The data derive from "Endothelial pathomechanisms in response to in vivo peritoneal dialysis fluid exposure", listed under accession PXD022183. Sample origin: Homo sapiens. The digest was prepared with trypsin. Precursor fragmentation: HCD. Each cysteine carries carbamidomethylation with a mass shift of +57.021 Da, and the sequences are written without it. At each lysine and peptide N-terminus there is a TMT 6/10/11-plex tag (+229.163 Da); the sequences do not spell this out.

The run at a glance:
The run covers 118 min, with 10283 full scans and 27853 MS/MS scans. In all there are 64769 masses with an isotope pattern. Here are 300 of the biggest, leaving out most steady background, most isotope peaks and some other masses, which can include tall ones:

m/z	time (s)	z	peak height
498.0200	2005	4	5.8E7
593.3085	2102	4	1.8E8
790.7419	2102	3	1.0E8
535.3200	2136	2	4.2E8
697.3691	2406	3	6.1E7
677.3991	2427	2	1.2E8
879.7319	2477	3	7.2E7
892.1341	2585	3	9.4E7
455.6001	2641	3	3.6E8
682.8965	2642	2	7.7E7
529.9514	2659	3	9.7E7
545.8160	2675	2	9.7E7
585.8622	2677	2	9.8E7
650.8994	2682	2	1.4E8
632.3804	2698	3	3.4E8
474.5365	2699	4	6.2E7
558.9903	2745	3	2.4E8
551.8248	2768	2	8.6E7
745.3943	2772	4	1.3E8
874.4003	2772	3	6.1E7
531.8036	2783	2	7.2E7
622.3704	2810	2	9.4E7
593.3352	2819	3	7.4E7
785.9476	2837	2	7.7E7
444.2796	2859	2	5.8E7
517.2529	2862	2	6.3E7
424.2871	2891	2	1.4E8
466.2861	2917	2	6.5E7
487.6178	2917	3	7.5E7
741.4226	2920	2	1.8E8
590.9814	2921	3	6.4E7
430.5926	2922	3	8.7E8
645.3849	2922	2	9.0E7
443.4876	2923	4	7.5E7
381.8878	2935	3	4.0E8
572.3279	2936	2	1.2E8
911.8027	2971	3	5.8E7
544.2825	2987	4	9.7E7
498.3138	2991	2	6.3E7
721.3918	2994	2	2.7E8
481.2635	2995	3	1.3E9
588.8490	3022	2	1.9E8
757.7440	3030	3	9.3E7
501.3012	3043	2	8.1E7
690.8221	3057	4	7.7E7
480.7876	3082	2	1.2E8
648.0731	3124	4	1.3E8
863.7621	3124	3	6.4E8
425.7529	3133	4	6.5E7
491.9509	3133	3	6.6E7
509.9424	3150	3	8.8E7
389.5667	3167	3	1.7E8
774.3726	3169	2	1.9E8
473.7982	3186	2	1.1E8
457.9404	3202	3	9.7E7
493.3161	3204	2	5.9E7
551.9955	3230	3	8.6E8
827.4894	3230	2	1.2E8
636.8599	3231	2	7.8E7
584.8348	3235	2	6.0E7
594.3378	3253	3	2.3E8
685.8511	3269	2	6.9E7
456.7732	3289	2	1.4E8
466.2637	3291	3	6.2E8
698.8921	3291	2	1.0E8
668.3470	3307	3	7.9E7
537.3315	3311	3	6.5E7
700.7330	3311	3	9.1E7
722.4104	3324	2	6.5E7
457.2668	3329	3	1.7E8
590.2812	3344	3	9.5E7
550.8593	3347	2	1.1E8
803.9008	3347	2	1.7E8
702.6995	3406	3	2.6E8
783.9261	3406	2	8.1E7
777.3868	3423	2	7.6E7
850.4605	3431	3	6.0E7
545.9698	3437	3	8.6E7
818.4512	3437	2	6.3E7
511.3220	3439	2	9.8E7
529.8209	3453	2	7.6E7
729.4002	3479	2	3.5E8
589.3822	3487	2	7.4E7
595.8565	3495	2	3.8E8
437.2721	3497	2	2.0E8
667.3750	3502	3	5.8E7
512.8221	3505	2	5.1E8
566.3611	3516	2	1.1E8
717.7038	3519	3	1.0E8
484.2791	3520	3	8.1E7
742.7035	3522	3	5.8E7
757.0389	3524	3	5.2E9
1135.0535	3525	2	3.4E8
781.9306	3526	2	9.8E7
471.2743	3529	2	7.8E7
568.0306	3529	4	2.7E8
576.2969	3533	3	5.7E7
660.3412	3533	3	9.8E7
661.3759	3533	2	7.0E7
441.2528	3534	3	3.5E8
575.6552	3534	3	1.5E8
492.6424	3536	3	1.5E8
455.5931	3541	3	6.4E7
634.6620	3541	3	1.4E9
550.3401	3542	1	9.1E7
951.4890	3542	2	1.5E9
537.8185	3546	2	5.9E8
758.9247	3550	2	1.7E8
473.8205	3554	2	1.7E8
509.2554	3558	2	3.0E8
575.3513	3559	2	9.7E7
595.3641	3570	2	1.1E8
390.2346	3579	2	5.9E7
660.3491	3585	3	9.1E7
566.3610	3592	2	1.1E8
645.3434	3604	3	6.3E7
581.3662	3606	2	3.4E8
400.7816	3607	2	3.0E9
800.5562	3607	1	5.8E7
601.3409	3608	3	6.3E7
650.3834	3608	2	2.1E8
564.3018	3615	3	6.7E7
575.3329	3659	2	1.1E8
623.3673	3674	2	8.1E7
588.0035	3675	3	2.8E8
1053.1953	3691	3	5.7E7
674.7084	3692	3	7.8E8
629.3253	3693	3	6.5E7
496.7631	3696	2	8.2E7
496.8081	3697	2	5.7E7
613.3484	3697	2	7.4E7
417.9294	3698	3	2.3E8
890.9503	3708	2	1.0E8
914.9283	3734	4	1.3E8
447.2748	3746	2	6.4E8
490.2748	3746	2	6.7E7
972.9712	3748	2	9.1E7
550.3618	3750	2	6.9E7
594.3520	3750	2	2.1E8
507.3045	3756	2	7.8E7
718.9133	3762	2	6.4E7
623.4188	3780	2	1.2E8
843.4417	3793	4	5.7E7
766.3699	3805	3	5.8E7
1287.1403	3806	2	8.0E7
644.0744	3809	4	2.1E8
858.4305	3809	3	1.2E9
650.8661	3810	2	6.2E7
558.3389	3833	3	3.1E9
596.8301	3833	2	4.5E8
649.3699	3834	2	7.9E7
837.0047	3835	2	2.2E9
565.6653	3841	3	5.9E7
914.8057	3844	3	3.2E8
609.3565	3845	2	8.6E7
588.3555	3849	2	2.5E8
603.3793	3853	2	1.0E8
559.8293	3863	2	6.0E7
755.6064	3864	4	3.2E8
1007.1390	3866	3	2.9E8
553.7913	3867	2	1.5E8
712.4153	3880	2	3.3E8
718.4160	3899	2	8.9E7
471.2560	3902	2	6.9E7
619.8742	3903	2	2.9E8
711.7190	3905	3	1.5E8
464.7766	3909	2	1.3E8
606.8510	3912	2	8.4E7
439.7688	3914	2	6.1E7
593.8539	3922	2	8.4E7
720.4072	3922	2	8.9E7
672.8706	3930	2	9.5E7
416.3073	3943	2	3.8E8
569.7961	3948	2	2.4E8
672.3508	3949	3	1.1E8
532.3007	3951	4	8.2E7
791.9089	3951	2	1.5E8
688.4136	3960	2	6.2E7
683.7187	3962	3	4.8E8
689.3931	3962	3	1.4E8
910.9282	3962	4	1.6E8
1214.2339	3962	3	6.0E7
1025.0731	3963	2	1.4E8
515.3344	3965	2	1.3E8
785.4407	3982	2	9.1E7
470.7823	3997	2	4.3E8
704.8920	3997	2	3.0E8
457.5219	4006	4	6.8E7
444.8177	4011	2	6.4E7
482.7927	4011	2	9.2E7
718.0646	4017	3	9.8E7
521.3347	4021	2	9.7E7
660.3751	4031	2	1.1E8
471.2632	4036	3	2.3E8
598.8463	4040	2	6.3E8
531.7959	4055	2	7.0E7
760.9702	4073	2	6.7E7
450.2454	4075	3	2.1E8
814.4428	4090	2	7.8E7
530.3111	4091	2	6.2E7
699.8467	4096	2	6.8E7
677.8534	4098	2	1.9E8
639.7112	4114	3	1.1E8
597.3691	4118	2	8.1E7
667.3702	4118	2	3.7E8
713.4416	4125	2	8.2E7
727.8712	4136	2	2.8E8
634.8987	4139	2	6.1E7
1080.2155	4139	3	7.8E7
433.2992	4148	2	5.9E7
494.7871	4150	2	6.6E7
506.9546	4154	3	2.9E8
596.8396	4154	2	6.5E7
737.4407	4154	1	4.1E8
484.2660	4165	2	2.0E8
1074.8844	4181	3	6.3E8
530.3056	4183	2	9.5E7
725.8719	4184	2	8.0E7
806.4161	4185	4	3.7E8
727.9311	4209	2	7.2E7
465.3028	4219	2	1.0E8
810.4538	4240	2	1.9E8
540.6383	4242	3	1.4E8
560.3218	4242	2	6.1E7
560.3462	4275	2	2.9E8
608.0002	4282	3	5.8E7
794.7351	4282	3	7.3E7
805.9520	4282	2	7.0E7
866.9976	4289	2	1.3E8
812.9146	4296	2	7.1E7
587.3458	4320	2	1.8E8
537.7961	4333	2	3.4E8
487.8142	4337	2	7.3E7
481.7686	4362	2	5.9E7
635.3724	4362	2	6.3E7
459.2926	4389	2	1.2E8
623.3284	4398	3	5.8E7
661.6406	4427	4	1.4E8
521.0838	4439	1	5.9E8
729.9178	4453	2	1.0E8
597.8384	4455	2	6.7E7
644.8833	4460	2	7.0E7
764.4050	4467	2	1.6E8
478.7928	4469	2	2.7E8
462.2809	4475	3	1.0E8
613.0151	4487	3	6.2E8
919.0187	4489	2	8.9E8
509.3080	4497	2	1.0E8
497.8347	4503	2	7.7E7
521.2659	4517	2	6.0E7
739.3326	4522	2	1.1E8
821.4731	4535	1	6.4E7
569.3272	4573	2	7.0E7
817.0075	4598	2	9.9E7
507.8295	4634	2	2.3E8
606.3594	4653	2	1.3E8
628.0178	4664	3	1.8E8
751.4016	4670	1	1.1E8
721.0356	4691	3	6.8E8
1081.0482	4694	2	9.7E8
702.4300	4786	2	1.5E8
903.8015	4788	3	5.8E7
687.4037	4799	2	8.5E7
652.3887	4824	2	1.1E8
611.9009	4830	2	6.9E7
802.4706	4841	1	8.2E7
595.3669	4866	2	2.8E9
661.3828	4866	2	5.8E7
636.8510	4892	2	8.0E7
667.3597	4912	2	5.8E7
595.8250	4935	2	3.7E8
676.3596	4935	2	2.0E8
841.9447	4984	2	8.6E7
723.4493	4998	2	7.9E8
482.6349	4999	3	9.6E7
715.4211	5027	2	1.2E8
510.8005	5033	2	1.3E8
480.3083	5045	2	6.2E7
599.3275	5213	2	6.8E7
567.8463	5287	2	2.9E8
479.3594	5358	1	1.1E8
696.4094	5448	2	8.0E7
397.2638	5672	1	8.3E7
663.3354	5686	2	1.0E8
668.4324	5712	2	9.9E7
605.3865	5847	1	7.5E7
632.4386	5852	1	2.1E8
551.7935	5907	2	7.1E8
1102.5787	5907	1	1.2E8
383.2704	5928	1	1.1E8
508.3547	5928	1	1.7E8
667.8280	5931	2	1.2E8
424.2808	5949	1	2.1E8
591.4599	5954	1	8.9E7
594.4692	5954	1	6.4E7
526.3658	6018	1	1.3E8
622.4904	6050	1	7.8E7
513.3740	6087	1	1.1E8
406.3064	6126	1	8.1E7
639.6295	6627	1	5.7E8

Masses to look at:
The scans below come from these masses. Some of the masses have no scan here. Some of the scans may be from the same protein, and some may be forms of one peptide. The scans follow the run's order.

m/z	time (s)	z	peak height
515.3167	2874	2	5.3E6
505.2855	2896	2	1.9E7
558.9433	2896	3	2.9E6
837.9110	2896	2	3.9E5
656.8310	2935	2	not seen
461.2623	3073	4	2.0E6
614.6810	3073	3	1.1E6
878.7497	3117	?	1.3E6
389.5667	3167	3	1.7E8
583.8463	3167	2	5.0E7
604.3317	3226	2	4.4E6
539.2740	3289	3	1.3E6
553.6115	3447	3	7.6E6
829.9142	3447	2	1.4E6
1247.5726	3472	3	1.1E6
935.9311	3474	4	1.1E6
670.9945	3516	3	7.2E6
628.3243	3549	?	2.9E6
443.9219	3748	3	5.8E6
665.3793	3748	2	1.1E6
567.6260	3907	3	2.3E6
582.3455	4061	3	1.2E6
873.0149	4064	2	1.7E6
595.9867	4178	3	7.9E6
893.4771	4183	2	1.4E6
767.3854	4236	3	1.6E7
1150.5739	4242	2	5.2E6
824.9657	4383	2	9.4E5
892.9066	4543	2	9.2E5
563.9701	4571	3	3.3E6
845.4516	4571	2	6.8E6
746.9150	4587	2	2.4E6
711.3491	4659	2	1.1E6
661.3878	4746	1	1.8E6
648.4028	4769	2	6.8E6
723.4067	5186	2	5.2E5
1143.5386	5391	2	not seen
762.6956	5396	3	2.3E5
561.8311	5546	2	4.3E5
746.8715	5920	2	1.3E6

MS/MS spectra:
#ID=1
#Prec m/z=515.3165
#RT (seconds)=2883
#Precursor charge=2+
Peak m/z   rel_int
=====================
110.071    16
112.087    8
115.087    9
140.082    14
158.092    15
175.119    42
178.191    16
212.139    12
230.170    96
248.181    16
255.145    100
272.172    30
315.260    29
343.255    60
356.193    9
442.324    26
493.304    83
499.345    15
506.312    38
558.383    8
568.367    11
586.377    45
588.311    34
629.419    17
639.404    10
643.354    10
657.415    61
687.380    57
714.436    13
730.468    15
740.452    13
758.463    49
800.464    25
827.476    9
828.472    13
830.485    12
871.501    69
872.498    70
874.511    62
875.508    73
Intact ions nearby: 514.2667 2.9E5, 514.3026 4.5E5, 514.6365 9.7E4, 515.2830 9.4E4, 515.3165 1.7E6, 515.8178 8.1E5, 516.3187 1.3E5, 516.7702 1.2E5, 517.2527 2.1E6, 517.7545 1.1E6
Call: LVGSATPR (confidence 0.99)
Assignments: immonium R-17 112.087 | y1-17 158.092 | y1 175.119 | whole tag 230.170 | y2-17 255.145 | y2 272.172 | a1 315.260 | b1 343.255 | y3-17 356.193 | b2 442.324 | b3 499.345 | precursor-18^2+ 506.312 | a4 558.383 | b4-18 568.367 | b4 586.377 | y6 588.311 | a5 629.419 | b5-18 639.404 | b5 657.415 | y7 687.380 | a6 730.468 | b6-18 740.452 | b6 758.463

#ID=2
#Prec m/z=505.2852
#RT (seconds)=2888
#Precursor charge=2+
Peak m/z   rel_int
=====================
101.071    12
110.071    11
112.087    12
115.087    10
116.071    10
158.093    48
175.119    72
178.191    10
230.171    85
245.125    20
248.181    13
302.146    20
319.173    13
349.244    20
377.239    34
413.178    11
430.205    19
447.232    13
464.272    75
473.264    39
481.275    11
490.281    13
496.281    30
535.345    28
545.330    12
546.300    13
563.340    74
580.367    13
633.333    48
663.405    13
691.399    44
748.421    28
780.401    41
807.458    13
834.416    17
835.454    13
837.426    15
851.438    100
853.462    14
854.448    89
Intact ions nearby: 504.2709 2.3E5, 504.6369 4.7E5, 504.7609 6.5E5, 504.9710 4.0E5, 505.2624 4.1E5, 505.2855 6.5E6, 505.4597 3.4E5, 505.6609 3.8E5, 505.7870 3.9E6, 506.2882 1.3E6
Call: FSVQGSR (confidence 0.99)
Assignments: immonium Q 101.071 | immonium R-17 112.087 | y1-17 158.093 | y1 175.119 | whole tag 230.171 | y2-17 245.125 | y3-17 302.146 | y3 319.173 | a1 349.244 | b1 377.239 | y4-17 430.205 | y4 447.232 | b2 464.272 | precursor-18^2+ 496.281 | a3 535.345 | b3-18 545.330 | y5 546.300 | b3 563.340 | y6 633.333 | a4 663.405 | b4 691.399 | b5 748.421 | a6 807.458 | b6 835.454

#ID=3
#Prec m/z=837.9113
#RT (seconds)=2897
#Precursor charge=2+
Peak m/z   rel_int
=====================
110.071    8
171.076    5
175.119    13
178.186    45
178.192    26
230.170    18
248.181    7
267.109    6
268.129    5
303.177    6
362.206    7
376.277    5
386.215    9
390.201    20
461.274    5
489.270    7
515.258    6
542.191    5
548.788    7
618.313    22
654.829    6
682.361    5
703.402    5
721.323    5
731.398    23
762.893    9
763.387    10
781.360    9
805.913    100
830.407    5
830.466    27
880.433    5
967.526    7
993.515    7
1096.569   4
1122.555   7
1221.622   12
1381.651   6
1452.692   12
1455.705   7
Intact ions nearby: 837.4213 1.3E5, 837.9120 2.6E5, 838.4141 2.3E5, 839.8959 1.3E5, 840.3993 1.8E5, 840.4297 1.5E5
Call: CVELVHEEM(+15.99)QR (confidence 0.99)
Assignments: immonium H 110.071 | y1 175.119 | whole tag 230.170 | y2 303.177 | a1 362.206 | y3-64 386.215 | b1 390.201 | a2 461.274 | b2 489.270 | y4-64 515.258 | b7^2+ 548.788 | b3 618.313 | a4 703.402 | b4 731.398 | y6-64 781.360 | precursor-64^2+ 805.913 | b5 830.466 | y7-64 880.433 | b6 967.526 | y8-64 993.515 | b7 1096.569 | y9-64 1122.555 | y10-64 1221.622

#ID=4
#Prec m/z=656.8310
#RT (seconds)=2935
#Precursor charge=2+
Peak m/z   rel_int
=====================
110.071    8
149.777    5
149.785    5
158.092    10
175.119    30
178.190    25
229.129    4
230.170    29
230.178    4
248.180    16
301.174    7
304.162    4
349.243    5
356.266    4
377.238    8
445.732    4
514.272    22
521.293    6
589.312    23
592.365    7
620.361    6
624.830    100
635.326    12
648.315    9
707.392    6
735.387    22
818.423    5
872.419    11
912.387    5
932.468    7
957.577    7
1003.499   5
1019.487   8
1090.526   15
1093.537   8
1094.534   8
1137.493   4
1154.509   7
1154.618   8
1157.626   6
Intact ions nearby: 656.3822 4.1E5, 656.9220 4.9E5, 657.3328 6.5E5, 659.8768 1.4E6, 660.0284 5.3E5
Call: FSGVDM(+15.99)NAAR (confidence 0.75)
Assignments: y1-17 158.092 | y1 175.119 | y2-17 229.129 | whole tag 230.170 | a1 349.243 | b1 377.238 | y5-64 514.272 | b3 521.293 | a4 592.365 | b4 620.361 | precursor-64^2+ 624.830 | precursor-17^2+ 648.315 | a5 707.392 | b5 735.387 | b6-64 818.423 | y9-64 872.419 | b7-64 932.468 | b8-64 1003.499

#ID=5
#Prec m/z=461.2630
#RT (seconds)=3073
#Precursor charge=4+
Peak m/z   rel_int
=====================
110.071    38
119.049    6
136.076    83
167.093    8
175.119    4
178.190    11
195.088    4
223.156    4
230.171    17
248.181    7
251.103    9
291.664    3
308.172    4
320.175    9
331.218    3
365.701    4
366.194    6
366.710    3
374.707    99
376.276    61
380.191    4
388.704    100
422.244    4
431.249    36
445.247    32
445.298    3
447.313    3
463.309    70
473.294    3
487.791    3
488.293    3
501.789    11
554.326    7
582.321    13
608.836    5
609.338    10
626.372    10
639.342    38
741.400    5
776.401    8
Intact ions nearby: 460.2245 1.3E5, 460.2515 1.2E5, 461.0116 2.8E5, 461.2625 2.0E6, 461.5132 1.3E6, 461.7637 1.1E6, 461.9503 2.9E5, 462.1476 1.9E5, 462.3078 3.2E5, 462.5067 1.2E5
Call: TNHGHILVDYSK (confidence 0.99)
Assignments: immonium H 110.071 | immonium Y 136.076 | internal-HG-28 167.093 | internal-HG 195.088 | y2-18^2+ 223.156 | whole tag 230.171 | internal-YS 251.103 | b3^2+ 291.664 | internal-GHI 308.172 | b4^2+ 320.175 | b1 331.218 | y1 376.276 | b5-17^2+ 380.191 | b5^2+ 388.704 | b6^2+ 445.247 | y2-18 445.298 | y2 463.309 | b7^2+ 501.789 | a3 554.326 | b3 582.321 | b9^2+ 608.836 | y3 626.372 | b4 639.342 | y4 741.400 | b5 776.401

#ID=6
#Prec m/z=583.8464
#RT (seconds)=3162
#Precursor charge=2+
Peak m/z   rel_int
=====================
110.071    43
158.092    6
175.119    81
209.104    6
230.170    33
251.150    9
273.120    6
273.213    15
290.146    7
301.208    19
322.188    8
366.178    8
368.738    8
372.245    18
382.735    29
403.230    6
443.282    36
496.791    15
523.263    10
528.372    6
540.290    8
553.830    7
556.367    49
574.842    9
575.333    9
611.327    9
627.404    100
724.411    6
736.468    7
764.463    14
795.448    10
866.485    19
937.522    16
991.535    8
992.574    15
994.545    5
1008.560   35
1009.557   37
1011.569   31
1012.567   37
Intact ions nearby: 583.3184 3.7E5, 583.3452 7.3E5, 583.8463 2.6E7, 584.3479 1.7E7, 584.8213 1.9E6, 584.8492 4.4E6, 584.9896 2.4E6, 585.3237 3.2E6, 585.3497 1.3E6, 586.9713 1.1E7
Call: AAALAHLDR (confidence 0.99)
Assignments: immonium H 110.071 | y1-17 158.092 | y1 175.119 | internal-AH 209.104 | whole tag 230.170 | internal-HL 251.150 | y2-17 273.120 | a1 273.213 | y2 290.146 | b1 301.208 | internal-LAH 322.188 | internal-HLD 366.178 | b2 372.245 | b6^2+ 382.735 | y3 403.230 | b3 443.282 | b8^2+ 496.791 | y4-17 523.263 | a4 528.372 | y4 540.290 | b4 556.367 | precursor-18^2+ 574.842 | precursor-17^2+ 575.333 | y5 611.327 | b5 627.404 | y6 724.411 | a6 736.468 | b6 764.463 | y7 795.448 | y8 866.485 | b8 992.574

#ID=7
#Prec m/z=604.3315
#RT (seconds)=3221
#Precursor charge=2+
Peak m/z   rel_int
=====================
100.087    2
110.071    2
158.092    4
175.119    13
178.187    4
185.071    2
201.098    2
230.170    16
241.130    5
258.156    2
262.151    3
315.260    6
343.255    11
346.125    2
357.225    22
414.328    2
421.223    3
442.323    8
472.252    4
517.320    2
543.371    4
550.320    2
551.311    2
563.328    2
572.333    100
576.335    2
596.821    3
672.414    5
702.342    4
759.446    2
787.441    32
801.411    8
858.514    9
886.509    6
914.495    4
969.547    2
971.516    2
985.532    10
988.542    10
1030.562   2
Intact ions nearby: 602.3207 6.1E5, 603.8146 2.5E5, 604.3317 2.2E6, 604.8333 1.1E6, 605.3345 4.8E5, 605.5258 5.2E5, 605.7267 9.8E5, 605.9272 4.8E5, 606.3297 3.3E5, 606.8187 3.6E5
Call: LVTEDVM(+15.99)R (confidence 0.99)
Assignments: y1-17 158.092 | y1 175.119 | whole tag 230.170 | y2-64 258.156 | a1 315.260 | b1 343.255 | internal-TED 346.125 | y3-64 357.225 | a2 414.328 | y3 421.223 | b2 442.323 | y4-64 472.252 | b3 543.371 | precursor-64^2+ 572.333 | b4 672.414 | y6-64 702.342 | a5 759.446 | b5 787.441 | y7-64 801.411 | a6 858.514 | b6 886.509 | b7-64 969.547

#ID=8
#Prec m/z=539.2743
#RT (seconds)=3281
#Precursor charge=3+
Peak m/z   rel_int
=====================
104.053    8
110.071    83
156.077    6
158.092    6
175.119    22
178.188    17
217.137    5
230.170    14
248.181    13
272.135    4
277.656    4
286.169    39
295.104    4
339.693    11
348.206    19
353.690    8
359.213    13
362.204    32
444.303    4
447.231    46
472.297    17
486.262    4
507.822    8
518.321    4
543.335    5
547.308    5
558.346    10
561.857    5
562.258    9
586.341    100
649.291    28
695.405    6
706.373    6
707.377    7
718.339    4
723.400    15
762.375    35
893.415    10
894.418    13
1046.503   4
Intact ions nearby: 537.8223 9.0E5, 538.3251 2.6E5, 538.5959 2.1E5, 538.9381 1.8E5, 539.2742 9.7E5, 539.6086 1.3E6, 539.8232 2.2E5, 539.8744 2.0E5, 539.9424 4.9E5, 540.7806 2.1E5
Call: ELNHMLSDTGNR (confidence 0.99)
Assignments: immonium M 104.053 | immonium H 110.071 | y1-17 158.092 | y1 175.119 | whole tag 230.170 | y2-17 272.135 | b4-17^2+ 353.690 | b1 359.213 | b4^2+ 362.204 | a2 444.303 | y4 447.231 | b2 472.297 | a3 558.346 | y5 562.258 | b3 586.341 | y6 649.291 | a4 695.405 | b4-17 706.373 | b4 723.400 | y7 762.375 | y8 893.415

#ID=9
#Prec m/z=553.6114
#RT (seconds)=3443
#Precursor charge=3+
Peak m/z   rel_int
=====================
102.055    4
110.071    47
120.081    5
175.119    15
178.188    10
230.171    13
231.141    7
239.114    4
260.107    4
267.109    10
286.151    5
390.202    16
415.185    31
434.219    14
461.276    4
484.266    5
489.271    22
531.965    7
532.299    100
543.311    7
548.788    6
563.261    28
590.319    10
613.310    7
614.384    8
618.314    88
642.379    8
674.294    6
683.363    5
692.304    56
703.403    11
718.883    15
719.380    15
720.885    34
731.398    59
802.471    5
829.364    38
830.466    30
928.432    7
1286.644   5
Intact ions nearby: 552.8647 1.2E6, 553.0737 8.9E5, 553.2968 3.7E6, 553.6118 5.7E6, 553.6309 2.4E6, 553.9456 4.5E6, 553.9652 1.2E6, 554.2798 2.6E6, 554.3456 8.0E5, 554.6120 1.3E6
Relative to scan 3, the neutral mass is about 16.00 Da lighter. Recurring here: scan 3's b1, b2, b3, b4, b5, b7^2+ and y1.
Call: CVELVHEEMQR (confidence 0.99)
Assignments: immonium E 102.055 | immonium H 110.071 | y1 175.119 | whole tag 230.171 | internal-HE-28 239.114 | internal-MQ 260.107 | internal-HE 267.109 | y2-17 286.151 | b1 390.202 | y6^2+ 415.185 | y3 434.219 | a2 461.276 | b6^2+ 484.266 | b2 489.271 | b7^2+ 548.788 | y4 563.261 | a3 590.319 | b8^2+ 613.310 | b3 618.314 | y5-18 674.294 | y5 692.304 | a4 703.403 | b4 731.398 | a5 802.471 | y6 829.364 | b5 830.466 | y7 928.432

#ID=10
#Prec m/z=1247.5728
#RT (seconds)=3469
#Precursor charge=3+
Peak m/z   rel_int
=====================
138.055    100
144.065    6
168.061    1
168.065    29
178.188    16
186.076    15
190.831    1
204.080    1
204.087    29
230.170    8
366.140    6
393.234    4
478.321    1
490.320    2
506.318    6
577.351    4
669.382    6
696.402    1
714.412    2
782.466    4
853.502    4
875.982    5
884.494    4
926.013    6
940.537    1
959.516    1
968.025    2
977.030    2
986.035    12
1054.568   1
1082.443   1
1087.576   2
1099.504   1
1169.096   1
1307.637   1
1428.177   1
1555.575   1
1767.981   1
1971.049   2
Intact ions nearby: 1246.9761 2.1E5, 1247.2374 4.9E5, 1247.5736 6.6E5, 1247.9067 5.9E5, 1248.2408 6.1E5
Call: YLYLASNHSNK carrying about 1972 Da of N-glycan of unsettled composition, taking the precursor as the M+1 isotope peak (confidence 0.90)
Assignments: HexNAc fragment 138.055 | HexNAc fragment 144.065 | HexNAc-2H2O 168.065 | HexNAc-H2O 186.076 | HexNAc 204.087 | whole tag 230.170 | HexHexNAc 366.140 | b1 393.234 | a2 478.321 | y2 490.320 | b2 506.318 | y3 577.351 | b3 669.382 | y4-18 696.402 | y4 714.412 | b4 782.466 | b5 853.502 | Y0^2+ 884.494 | b6 940.537 | Y1^2+ 986.035 | Y2^2+ 1087.576 | Y0 1767.981 | Y1 1971.049

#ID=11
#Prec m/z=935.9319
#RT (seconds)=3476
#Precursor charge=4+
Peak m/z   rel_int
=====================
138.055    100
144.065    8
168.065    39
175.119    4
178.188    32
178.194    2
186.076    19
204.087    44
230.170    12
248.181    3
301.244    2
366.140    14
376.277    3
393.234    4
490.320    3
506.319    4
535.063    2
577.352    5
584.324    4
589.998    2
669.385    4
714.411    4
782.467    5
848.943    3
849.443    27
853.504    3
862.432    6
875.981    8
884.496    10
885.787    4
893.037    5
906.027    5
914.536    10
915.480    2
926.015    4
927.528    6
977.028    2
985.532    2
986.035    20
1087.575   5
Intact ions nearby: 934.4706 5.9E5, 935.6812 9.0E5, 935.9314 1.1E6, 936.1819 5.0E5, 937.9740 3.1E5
Call: YLYLASNHSNK carrying about 1972 Da of N-glycan of unsettled composition, taking the precursor as the M+1 isotope peak (confidence 0.90)
Assignments: HexNAc fragment 138.055 | HexNAc fragment 144.065 | HexNAc-2H2O 168.065 | HexNAc-H2O 186.076 | HexNAc 204.087 | whole tag 230.170 | HexHexNAc 366.140 | y1 376.277 | b1 393.234 | y2 490.320 | b2 506.319 | y3 577.352 | Y0^3+ 589.998 | b3 669.385 | y4 714.411 | b4 782.467 | b5 853.504 | Y0^2+ 884.496 | y6 915.480 | Y1^2+ 986.035 | Y2^2+ 1087.575

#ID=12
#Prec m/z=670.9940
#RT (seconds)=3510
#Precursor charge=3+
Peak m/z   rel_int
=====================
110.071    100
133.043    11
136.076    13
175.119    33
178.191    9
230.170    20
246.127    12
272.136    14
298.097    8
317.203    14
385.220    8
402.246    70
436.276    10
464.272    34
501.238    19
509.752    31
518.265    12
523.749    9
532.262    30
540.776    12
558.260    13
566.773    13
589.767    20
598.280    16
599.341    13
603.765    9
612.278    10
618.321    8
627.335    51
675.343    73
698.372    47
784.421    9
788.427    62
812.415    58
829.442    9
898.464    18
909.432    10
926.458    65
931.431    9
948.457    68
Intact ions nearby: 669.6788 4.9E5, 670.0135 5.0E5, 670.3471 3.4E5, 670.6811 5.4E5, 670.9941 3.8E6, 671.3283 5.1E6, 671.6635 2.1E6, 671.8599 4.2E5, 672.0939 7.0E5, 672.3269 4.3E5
Call: SFYANNHCIGTDLNR (confidence 0.99)
Assignments: immonium H 110.071 | immonium C(cam) 133.043 | immonium Y 136.076 | y1 175.119 | whole tag 230.170 | y2-17 272.136 | internal-HC 298.097 | b1 317.203 | y3-17 385.220 | y3 402.246 | a2 436.276 | b2 464.272 | b7-17^2+ 523.749 | b7^2+ 532.262 | a3 599.341 | b8-17^2+ 603.765 | b8^2+ 612.278 | y5 618.321 | b3 627.335 | y6 675.343 | b4 698.372 | a5 784.421 | y7 788.427 | b5 812.415 | a6 898.464 | b6-17 909.432 | b6 926.458 | y8-17 931.431 | y8 948.457

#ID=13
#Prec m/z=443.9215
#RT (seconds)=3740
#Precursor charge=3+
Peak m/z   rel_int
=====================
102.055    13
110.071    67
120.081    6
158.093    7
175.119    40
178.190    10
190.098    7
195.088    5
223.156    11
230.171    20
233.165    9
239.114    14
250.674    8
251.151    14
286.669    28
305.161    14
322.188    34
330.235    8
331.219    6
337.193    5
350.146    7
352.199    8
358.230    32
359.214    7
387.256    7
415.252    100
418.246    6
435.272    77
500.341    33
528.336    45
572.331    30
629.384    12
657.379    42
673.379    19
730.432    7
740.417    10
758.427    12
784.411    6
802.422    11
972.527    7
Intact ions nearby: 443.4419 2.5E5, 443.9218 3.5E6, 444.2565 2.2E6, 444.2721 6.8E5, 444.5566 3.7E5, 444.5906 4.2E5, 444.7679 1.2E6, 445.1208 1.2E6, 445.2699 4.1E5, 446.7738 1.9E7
Call: QGIETHLFR (confidence 0.99)
Assignments: immonium E 102.055 | immonium H 110.071 | immonium F 120.081 | y1-17 158.093 | y1 175.119 | internal-HL-28 223.156 | whole tag 230.171 | internal-TH 239.114 | internal-HL 251.151 | y4^2+ 286.669 | y2-17 305.161 | y2 322.188 | a1 330.235 | y5^2+ 337.193 | internal-THL 352.199 | b1 358.230 | a2 387.256 | b2 415.252 | y3-17 418.246 | y3 435.272 | a3 500.341 | b3 528.336 | y4 572.331 | a4 629.384 | b4 657.379 | y5 673.379 | a5 730.432 | b5-18 740.417 | b5 758.427 | y6-18 784.411 | y6 802.422 | y8 972.527

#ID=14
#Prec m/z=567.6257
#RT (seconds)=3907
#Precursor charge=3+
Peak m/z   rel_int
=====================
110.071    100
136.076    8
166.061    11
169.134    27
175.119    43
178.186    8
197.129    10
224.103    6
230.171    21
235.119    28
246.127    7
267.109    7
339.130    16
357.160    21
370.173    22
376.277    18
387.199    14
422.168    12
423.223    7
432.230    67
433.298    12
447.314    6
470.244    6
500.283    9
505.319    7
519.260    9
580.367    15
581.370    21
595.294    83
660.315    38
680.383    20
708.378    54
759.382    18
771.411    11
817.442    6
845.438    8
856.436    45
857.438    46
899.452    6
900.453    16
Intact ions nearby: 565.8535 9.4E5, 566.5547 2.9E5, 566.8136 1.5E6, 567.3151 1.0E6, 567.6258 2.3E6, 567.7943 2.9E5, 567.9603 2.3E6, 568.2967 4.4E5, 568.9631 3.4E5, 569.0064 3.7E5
Call: SDYIHPVCLPDR (confidence 0.99)
Assignments: immonium H 110.071 | immonium Y 136.076 | internal-PV-28 169.134 | y1 175.119 | internal-PV 197.129 | whole tag 230.171 | internal-HP 235.119 | internal-PVC 357.160 | y3-17 370.173 | y3 387.199 | b5^2+ 423.223 | b2 432.230 | internal-PVCL 470.244 | y4 500.283 | b3 595.294 | y5 660.315 | a4 680.383 | b4 708.378 | y6 759.382 | a5 817.442 | b5 845.438 | y7 856.436 | y7 M+1 857.438

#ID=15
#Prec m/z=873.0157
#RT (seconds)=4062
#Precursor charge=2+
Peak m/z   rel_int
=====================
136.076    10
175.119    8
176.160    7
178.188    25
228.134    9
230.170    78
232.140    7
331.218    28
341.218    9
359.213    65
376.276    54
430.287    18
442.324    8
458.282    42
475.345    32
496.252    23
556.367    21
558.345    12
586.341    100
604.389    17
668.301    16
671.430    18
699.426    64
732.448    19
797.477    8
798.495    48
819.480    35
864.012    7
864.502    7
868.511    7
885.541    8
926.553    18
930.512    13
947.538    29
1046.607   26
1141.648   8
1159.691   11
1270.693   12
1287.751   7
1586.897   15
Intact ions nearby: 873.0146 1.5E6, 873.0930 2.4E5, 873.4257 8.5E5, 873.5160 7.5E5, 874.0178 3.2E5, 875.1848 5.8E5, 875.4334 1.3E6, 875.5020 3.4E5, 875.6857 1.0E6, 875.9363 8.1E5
Call: EVQLVQSGAEVK (confidence 0.99)
Assignments: internal-VQ 228.134 | whole tag 230.170 | a1 331.218 | internal-VQL 341.218 | b1 359.213 | y1 376.276 | a2 430.287 | b2 458.282 | y2 475.345 | a3 558.345 | b3 586.341 | y3 604.389 | a4 671.430 | b4 699.426 | y5 732.448 | b5 798.495 | y6 819.480 | precursor-18^2+ 864.012 | precursor-17^2+ 864.502 | b6 926.553 | y7-17 930.512 | y7 947.538 | y8 1046.607 | b9 1141.648 | y9 1159.691 | b10 1270.693 | y10 1287.751

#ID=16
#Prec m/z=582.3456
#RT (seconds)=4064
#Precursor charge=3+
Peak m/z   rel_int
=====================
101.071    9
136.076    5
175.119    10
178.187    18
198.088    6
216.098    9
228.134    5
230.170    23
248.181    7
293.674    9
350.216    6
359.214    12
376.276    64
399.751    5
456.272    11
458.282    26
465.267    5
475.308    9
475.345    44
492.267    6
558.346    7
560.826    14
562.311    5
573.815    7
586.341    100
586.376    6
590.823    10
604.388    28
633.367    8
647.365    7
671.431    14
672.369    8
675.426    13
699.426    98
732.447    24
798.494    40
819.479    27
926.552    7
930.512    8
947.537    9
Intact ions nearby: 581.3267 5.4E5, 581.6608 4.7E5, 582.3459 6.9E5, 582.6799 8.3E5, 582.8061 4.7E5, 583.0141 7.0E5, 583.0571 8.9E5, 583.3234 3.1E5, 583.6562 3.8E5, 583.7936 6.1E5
The same neutral mass as scan 15, in a different charge state and at about the same time. Recurring here: that scan's b5, b6, y1, y2, y3, y5, y6 and y7.
Call: EVQLVQSGAEVK (confidence 0.99)
Assignments: immonium Q 101.071 | internal-QS-18 198.088 | internal-QS 216.098 | internal-VQ 228.134 | whole tag 230.170 | b1 359.214 | y1 376.276 | b2 458.282 | y7-18^2+ 465.267 | y2 475.345 | a3 558.346 | b3 586.341 | y3-18 586.376 | y3 604.388 | a4 671.431 | y4 675.426 | b4 699.426 | y5 732.447 | b5 798.494 | y6 819.479 | b6 926.552 | y7-17 930.512 | y7 947.537

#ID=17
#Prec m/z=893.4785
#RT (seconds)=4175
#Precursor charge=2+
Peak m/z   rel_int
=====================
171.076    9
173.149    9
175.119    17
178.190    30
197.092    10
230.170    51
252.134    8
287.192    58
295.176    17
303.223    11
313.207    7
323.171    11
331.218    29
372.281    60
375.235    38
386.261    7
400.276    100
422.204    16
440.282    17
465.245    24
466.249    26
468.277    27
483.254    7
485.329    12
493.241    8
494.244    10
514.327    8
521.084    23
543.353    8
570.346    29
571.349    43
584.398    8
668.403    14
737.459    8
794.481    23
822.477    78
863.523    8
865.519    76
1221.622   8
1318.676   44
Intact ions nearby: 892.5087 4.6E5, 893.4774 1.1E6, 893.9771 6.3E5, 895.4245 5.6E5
Call: THPGQSQLFADLSR (confidence 0.85)
Assignments: y1 175.119 | whole tag 230.170 | a1 303.223 | b1 331.218 | y3 375.235 | a2 440.282 | y8-18^2+ 466.249 | b2 468.277 | b7^2+ 483.254 | y11 1221.622 | y12 1318.676

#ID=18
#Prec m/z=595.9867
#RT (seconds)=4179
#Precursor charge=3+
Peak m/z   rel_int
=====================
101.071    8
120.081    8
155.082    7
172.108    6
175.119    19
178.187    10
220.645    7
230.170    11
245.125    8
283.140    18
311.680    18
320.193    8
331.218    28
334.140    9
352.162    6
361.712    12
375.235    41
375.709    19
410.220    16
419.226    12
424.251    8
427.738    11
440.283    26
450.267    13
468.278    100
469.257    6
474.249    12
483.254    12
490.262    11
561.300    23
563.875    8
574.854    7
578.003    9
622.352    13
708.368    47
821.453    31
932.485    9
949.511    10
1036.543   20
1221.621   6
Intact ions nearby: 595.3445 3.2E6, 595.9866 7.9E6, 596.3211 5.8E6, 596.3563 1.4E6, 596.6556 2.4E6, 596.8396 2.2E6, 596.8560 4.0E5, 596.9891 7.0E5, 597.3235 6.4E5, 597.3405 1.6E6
Same neutral mass as scan 17, at another charge and at about the same time. Shared peaks include that scan's b1, b2, b7^2+, y1, y3 and y11.
Call: THPGQSQLFADLSR (confidence 0.99)
Assignments: immonium Q 101.071 | immonium F 120.081 | internal-PG 155.082 | y1 175.119 | whole tag 230.170 | y2-17 245.125 | internal-PGQ 283.140 | b4^2+ 311.680 | b1 331.218 | internal-FAD 334.140 | y3 375.235 | b5^2+ 375.709 | b6-18^2+ 410.220 | b6^2+ 419.226 | a2 440.283 | b2-18 450.267 | b2 468.278 | b7-18^2+ 474.249 | b7^2+ 483.254 | y4 490.262 | y5 561.300 | b4 622.352 | y6 708.368 | y7 821.453 | y8-17 932.485 | y8 949.511 | y9 1036.543 | y11 1221.621

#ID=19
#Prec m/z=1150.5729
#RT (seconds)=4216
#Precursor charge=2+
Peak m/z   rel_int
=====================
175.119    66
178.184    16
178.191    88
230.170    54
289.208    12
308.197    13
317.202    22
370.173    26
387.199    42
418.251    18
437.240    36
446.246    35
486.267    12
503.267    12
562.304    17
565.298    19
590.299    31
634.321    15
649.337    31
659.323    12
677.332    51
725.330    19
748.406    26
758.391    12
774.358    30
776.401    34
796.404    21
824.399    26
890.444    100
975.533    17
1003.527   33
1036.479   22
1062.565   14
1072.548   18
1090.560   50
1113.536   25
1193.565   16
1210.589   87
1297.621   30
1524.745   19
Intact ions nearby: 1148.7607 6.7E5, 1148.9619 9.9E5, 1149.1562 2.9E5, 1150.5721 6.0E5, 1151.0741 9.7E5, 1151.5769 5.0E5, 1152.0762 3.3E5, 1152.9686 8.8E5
Call: SEGSSVNLSPPLEQCVPDR (confidence 0.99)
Assignments: y1 175.119 | whole tag 230.170 | a1 289.208 | internal-PPL 308.197 | b1 317.202 | y3-17 370.173 | y3 387.199 | a2 418.251 | internal-PPLE 437.240 | b2 446.246 | y4 486.267 | b3 503.267 | a4 562.304 | internal-PPLEQ 565.298 | b4 590.299 | a5 649.337 | b5-18 659.323 | b5 677.332 | internal-PPLEQC 725.330 | a6 748.406 | b6-18 758.391 | y6 774.358 | b6 776.401 | b7 890.444 | a8 975.533 | b8 1003.527 | a9 1062.565 | b9-18 1072.548 | b9 1090.560 | y9 1113.536 | y10-17 1193.565 | y10 1210.589 | y11 1297.621 | y13 1524.745

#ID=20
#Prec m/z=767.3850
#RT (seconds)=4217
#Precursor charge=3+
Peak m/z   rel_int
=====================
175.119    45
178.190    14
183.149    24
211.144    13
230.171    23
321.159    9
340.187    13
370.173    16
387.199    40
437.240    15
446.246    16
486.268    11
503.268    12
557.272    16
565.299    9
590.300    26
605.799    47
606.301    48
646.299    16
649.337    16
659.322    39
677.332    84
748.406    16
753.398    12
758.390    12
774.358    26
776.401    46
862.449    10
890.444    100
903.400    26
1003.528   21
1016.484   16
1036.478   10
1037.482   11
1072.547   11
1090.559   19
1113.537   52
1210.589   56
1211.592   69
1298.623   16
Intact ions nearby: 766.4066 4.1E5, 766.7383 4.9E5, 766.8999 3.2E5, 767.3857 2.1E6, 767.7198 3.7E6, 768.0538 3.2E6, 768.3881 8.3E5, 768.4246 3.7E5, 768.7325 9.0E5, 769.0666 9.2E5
Same neutral mass as scan 19, in a different charge state and at about the same time. Shared peaks include that scan's b8, b9, y1, y3, y4, y6, y9 and y10.
Call: SEGSSVNLSPPLEQCVPDR (confidence 0.99)
Assignments: y1 175.119 | internal-PL-28 183.149 | internal-PL 211.144 | whole tag 230.171 | internal-PLE 340.187 | y3-17 370.173 | y3 387.199 | internal-PPLE 437.240 | b2 446.246 | y4 486.268 | b3 503.268 | y9^2+ 557.272 | internal-PPLEQ 565.299 | b4 590.300 | y10^2+ 605.799 | y10^2+ M+1 606.301 | y5 646.299 | a5 649.337 | b5-18 659.322 | b5 677.332 | a6 748.406 | b6-18 758.390 | y6 774.358 | b6 776.401 | a7 862.449 | b7 890.444 | y7 903.400 | b8 1003.528 | y8 1016.484 | b9-18 1072.547 | b9 1090.559 | y9 1113.537 | y10 1210.589 | y10 M+1 1211.592

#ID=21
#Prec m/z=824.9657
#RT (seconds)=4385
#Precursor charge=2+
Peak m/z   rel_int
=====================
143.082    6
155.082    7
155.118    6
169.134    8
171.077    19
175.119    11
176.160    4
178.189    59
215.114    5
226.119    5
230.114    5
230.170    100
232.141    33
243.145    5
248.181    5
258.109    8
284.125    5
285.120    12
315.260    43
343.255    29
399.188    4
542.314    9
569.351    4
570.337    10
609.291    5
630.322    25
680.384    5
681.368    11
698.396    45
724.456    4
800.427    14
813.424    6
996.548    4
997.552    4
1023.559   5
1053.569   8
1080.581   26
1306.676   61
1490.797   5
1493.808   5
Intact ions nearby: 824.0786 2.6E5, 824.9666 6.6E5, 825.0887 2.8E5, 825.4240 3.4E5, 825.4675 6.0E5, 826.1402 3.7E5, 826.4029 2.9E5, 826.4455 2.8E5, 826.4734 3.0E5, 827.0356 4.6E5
Call: IPEGPIDQGPAIGR (confidence 0.99)
Assignments: internal-GP 155.082 | y1 175.119 | y2-17 215.114 | internal-GPA 226.119 | whole tag 230.170 | y2 232.141 | internal-PEG 284.125 | a1 315.260 | b1 343.255 | b3 569.351 | y6 570.337 | internal-PEGPID 609.291 | y7-17 681.368 | y7 698.396 | y8 813.424 | y10 1023.559 | y11 1080.581 | y13 1306.676

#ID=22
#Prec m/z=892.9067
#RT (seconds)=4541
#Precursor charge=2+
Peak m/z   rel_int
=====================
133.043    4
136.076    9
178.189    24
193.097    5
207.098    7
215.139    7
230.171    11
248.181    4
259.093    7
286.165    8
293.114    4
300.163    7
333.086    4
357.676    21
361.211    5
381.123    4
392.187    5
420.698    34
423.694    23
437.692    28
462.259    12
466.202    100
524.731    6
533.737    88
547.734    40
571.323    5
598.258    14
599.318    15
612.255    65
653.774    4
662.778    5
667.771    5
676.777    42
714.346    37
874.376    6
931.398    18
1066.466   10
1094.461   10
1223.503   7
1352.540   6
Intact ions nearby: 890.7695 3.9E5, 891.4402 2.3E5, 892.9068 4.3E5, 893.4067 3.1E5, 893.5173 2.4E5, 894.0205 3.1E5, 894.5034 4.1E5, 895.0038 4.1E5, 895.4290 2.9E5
Call: MTHDCGYEELLTS (confidence 0.99)
Assignments: immonium C(cam) 133.043 | immonium Y 136.076 | y2 207.098 | internal-LT 215.139 | whole tag 230.171 | internal-EE 259.093 | internal-YE 293.114 | internal-DCG 333.086 | b1 361.211 | internal-CGY 381.123 | b2 462.259 | b6^2+ 466.202 | b7^2+ 547.734 | a3 571.323 | b3 599.318 | b8^2+ 612.255 | b9-18^2+ 667.771 | b9^2+ 676.777 | b4 714.346 | b5 874.376 | b6 931.398 | a7 1066.466 | b7 1094.461 | b8 1223.503 | b9 1352.540

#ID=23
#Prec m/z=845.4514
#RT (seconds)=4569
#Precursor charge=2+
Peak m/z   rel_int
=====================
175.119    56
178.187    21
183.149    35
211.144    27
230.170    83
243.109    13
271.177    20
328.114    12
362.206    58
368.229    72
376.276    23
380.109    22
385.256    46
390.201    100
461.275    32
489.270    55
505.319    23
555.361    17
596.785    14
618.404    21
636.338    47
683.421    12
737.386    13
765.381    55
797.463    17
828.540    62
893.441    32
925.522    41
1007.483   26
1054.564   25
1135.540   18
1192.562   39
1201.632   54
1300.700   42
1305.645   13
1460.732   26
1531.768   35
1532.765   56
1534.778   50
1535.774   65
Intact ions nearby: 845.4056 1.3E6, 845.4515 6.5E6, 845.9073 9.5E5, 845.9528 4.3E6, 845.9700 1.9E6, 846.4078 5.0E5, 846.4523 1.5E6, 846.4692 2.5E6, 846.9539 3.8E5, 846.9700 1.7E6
Call: CVFEQNQGLPLR (confidence 0.99)
Assignments: y1 175.119 | internal-LP-28 183.149 | internal-LP 211.144 | whole tag 230.170 | internal-QN 243.109 | y2-17 271.177 | a1 362.206 | y3-17 368.229 | y3 385.256 | b1 390.201 | a2 461.275 | b2 489.270 | y5 555.361 | b3 636.338 | y6 683.421 | a4 737.386 | b4 765.381 | y7 797.463 | b5 893.441 | y8 925.522 | b6 1007.483 | y9 1054.564 | b7 1135.540 | b8 1192.562 | y10 1201.632 | y11 1300.700 | b9 1305.645

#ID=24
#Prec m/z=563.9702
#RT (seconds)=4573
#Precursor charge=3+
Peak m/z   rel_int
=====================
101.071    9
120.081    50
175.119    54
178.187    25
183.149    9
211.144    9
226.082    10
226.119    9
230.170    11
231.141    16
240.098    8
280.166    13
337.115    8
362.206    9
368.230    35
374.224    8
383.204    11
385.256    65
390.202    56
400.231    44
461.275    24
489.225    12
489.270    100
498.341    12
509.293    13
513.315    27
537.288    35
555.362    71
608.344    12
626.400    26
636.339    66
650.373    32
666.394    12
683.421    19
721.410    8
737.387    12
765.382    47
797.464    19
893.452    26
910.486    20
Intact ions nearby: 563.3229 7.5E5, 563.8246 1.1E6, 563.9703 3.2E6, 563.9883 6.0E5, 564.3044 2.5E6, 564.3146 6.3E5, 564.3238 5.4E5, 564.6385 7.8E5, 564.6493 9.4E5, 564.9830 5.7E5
The same neutral mass as scan 23, at another charge and at about the same time. The peaks in common include scan 23's b2, b3, b4, y1, y3, y5, y6 and y7.
Call: CVFEQNQGLPLR (confidence 0.99)
Assignments: immonium Q 101.071 | immonium F 120.081 | y1 175.119 | internal-LP-28 183.149 | internal-LP 211.144 | whole tag 230.170 | a1 362.206 | y3-17 368.230 | y3 385.256 | b1 390.202 | a2 461.275 | b2 489.270 | y4 498.341 | y5 555.362 | a3 608.344 | b3 636.339 | y6-17 666.394 | y6 683.421 | a4 737.387 | b4 765.382 | y7 797.464

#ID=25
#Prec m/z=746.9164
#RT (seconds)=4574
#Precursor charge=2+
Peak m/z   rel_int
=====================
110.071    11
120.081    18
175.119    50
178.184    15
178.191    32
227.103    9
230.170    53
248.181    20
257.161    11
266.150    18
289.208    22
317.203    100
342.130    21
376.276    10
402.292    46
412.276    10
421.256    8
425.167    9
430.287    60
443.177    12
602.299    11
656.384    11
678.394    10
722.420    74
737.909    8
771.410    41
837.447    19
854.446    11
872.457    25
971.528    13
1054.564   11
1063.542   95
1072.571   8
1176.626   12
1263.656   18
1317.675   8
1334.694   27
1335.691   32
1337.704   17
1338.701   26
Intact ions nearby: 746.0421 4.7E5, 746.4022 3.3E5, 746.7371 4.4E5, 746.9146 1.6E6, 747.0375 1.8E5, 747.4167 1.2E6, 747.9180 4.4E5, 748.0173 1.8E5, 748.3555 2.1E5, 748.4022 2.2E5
Call: SIPEDTVTFVR (confidence 0.99)
Assignments: immonium F 120.081 | y1 175.119 | internal-PE 227.103 | whole tag 230.170 | y2-17 257.161 | a1 289.208 | b1 317.203 | internal-PED 342.130 | a2 402.292 | b2-18 412.276 | y3 421.256 | b2 430.287 | internal-PEDT 443.177 | b4 656.384 | y6 722.420 | precursor-18^2+ 737.909 | b5 771.410 | y7 837.447 | b6-18 854.446 | b6 872.457 | b7 971.528 | b8-18 1054.564 | y9 1063.542 | b8 1072.571 | y10 1176.626

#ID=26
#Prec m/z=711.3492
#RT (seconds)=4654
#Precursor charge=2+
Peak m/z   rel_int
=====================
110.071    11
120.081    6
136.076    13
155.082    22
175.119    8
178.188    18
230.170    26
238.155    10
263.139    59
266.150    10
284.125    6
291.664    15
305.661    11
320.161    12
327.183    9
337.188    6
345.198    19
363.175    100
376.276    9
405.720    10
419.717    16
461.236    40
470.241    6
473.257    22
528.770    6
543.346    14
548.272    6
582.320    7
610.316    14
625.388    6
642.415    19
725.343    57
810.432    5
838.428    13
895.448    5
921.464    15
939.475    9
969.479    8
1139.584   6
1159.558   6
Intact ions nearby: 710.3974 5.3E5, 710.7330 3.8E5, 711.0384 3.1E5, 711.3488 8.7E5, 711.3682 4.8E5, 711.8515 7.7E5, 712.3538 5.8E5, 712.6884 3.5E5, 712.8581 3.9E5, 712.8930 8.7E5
Call: DQHDLTYGPF (confidence 0.99)
Assignments: immonium H 110.071 | immonium F 120.081 | immonium Y 136.076 | internal-GP 155.082 | whole tag 230.170 | y2 263.139 | y3 320.161 | b1 345.198 | b5^2+ 419.717 | b6-18^2+ 461.236 | b6^2+ 470.241 | b2 473.257 | a3 582.320 | b3 610.316 | b4 725.343 | a5 810.432 | b5 838.428 | b6-18 921.464 | b6 939.475 | b8 1159.558

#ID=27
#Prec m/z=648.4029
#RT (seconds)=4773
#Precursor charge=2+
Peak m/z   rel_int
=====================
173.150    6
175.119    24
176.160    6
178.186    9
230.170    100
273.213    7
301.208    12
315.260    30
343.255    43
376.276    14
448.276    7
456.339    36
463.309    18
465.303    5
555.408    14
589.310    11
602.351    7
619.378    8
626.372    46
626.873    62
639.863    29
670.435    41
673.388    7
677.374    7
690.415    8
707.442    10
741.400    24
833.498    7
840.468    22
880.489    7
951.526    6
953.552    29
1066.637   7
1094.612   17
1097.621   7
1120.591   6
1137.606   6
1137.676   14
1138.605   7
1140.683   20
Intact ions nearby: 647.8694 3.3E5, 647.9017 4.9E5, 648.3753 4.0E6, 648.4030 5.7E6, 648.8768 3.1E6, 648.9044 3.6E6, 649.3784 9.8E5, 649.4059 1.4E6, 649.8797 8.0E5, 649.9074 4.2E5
Against scan 5, this peptide measures about 546.23 Da lighter. Recurring here: scan 5's y1, y2, y3 and y4.
Call: ILVDYSK (confidence 0.99)
Assignments: whole tag 230.170 | a1 315.260 | b1 343.255 | y1 376.276 | b2 456.339 | y2 463.309 | b3 555.408 | y3 626.372 | b4 670.435 | y4 741.400 | b5 833.498 | y5 840.468 | y6 953.552

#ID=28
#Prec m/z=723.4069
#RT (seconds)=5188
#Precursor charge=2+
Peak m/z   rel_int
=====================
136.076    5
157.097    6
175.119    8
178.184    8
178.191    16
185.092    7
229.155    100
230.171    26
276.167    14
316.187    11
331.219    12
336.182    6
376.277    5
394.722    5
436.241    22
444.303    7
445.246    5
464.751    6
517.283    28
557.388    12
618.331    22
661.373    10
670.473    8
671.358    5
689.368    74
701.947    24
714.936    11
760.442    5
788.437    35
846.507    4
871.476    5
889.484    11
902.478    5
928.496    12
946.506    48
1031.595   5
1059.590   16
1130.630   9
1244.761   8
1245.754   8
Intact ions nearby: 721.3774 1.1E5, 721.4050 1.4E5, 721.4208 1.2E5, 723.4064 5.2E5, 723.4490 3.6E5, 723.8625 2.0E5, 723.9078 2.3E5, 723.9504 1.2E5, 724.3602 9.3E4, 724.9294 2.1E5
Call: TADTAVTGLASPL (confidence 0.99)
Assignments: internal-SP-28 157.097 | internal-SP 185.092 | y2 229.155 | whole tag 230.171 | y3 316.187 | b1 331.219 | b3 517.283 | b4 618.331 | a5 661.373 | b5-18 671.358 | b5 689.368 | a6 760.442 | b6 788.437 | b7-18 871.476 | b7 889.484 | b8-18 928.496 | b8 946.506 | a9 1031.595 | b9 1059.590 | b10 1130.630

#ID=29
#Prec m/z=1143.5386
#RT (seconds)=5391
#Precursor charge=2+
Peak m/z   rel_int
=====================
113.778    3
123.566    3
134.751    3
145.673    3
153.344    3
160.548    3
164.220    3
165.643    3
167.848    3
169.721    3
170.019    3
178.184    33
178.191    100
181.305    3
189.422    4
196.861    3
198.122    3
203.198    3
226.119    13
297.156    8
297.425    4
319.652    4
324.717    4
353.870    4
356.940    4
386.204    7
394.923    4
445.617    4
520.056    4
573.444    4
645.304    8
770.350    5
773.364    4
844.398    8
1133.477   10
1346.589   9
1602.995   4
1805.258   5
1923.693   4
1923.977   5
Call: GDQDAGACEVNPLACLPQAA (confidence 0.90)
Assignments: y4 386.204 | b4 645.304 | b6 773.364 | b7 844.398 | b9 1133.477 | b11 1346.589

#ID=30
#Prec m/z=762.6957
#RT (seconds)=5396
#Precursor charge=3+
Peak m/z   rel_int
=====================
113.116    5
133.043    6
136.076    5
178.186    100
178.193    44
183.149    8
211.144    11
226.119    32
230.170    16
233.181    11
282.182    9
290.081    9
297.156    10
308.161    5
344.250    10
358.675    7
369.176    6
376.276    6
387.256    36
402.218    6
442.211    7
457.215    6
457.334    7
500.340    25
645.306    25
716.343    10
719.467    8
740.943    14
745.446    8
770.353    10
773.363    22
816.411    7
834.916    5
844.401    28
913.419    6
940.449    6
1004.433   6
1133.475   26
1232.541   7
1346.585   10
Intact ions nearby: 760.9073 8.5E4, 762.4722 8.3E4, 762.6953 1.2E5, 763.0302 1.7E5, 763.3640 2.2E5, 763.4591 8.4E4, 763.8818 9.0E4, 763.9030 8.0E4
Same neutral mass as scan 29, at another charge and at about the same time. Shared peaks include that scan's b4, b6, b7, b9 and b11.
Call: GDQDAGACEVNPLACLPQAA (confidence 0.90)
Assignments: immonium C(cam) 133.043 | whole tag 230.170 | internal-PLA 282.182 | internal-PQA 297.156 | y4-17 369.176 | b2 402.218 | internal-PLAC 442.211 | b4 645.306 | b5 716.343 | b6 773.363 | a7 816.411 | b7 844.401 | b8 1004.433 | b9 1133.475 | b10 1232.541 | b11 1346.585

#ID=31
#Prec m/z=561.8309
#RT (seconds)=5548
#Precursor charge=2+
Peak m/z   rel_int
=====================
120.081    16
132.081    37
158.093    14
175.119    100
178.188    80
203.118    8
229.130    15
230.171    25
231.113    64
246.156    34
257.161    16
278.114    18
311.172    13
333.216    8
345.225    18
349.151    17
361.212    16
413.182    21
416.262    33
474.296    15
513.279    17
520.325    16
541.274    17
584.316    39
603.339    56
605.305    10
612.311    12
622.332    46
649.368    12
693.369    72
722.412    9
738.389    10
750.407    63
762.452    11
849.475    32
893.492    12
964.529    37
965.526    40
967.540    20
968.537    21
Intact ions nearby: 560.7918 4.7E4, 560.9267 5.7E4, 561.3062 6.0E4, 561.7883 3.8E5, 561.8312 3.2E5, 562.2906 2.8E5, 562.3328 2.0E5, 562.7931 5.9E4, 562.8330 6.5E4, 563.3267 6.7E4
Call: MIEFVVR (confidence 0.99)
Assignments: immonium F 120.081 | y1-17 158.093 | y1 175.119 | whole tag 230.171 | y2-17 257.161 | a1 333.216 | b1 361.212 | b2 474.296 | y4 520.325 | b3 603.339 | y5 649.368 | a4 722.412 | b4 750.407 | y6 762.452 | b5 849.475

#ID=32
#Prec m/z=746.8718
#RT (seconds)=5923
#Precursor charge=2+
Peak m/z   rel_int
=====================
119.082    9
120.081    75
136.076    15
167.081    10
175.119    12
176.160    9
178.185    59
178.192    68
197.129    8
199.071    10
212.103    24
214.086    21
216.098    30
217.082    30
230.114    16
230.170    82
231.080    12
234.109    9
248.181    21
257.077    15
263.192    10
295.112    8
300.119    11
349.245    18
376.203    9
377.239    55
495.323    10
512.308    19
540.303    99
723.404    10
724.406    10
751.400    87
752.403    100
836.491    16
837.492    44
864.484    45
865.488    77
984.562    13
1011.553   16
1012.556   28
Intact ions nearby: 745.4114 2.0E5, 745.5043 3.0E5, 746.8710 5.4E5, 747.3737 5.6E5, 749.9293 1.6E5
Call: FYPNLFM(+15.99)TQS (confidence 0.99)
Assignments: immonium F 120.081 | immonium Y 136.076 | internal-PN 212.103 | y2-18 216.098 | y2-17 217.082 | internal-TQ 230.114 | whole tag 230.170 | y2 234.109 | internal-FM(+15.99) 295.112 | a1 349.245 | b1 377.239 | a2 512.308 | b2 540.303 | a4 723.404 | b4 751.400 | a5 836.491 | b5 864.484 | b6 1011.553

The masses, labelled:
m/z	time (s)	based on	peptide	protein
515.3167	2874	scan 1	LVGSATPR	AOC3
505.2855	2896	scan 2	FSVQGSR	AOC3
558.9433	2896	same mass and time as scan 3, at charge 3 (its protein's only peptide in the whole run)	CVELVHEEM(+15.99)QR	DNM1L (rests on one peptide)
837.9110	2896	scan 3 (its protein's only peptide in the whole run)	CVELVHEEM(+15.99)QR	DNM1L (rests on one peptide)
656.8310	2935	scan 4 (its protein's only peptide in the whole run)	FSGVDM(+15.99)NAAR (uncertain)	HERC4, if the peptide is right (rests on one peptide)
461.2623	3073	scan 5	TNHGHILVDYSK	GPI
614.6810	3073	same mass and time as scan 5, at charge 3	TNHGHILVDYSK	GPI
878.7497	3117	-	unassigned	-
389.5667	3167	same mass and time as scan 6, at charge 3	AAALAHLDR	AOC3 (or a close relative)
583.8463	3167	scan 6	AAALAHLDR	AOC3 (or a close relative)
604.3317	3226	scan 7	LVTEDVM(+15.99)R	GPI
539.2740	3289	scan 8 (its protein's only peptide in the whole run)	ELNHMLSDTGNR	S100A16 (rests on one peptide)
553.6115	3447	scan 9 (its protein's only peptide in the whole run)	CVELVHEEMQR	DNM1L (rests on one peptide)
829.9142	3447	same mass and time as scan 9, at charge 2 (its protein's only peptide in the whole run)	CVELVHEEMQR	DNM1L (rests on one peptide)
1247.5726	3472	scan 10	YLYLASNHSNK plus an N-glycan near 1972 Da; its composition is open, taking the precursor as the M+1 isotope peak	AOC3
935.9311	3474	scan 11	YLYLASNHSNK carrying about 1972 Da of N-glycan of unsettled composition, taking the precursor as the M+1 isotope peak	AOC3
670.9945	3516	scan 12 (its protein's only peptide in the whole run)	SFYANNHCIGTDLNR	CPB2 (rests on one peptide)
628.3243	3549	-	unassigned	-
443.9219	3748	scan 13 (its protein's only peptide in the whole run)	QGIETHLFR	SNTB1 (rests on one peptide)
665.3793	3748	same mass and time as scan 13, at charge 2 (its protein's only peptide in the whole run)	QGIETHLFR	SNTB1 (rests on one peptide)
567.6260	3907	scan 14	SDYIHPVCLPDR	F2
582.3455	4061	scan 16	EVQLVQSGAEVK	IGHV5-10-1 (or a close relative)
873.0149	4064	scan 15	EVQLVQSGAEVK	IGHV5-10-1 (or a close relative)
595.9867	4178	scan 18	THPGQSQLFADLSR	AOC3
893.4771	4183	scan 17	THPGQSQLFADLSR	AOC3
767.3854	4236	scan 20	SEGSSVNLSPPLEQCVPDR	F2
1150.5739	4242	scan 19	SEGSSVNLSPPLEQCVPDR	F2
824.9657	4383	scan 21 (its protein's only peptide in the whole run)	IPEGPIDQGPAIGR	FUT8 (rests on one peptide)
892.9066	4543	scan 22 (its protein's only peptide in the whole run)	MTHDCGYEELLTS	MS4A6A (rests on one peptide)
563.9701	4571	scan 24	CVFEQNQGLPLR	AOC3
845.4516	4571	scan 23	CVFEQNQGLPLR	AOC3
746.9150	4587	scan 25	SIPEDTVTFVR	CYP27A1
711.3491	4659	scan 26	DQHDLTYGPF	CYP27A1
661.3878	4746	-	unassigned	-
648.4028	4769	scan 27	ILVDYSK	GPI
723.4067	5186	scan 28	TADTAVTGLASPL	COL15A1
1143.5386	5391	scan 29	GDQDAGACEVNPLACLPQAA	AOC3
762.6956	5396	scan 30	GDQDAGACEVNPLACLPQAA	AOC3
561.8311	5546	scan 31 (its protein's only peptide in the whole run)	MIEFVVR	U2SURP (rests on one peptide)
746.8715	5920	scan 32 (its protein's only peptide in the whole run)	FYPNLFM(+15.99)TQS	VPS36 (rests on one peptide)

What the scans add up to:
- Scans 1, 2, 6, 10, 11, 17, 18, 23, 24, 29 and 30: 7 peptides of Amine oxidase [copper-containing] 3 (AOC3, Q16853). These scans cover residues 52-65, 107-115, 323-329, 430-441, 578-596 and 727-746 of its 763 residues. 1 of the peptides could also come from a close relative.
- Scans 5, 7 and 27: 3 peptides of Glucose-6-phosphate isomerase (GPI, P06744). These scans cover residues 46-57 and 59-66 of its 558 residues.
- Scans 14, 19 and 20: 2 peptides of Prothrombin (F2, P00734). These scans cover residues 199-217 and 475-486 of its 622 residues.
- Scans 25 and 26: 2 peptides of Sterol 26-hydroxylase, mitochondrial (CYP27A1, Q02318). These scans cover residues 138-147 and 232-242 of its 531 residues.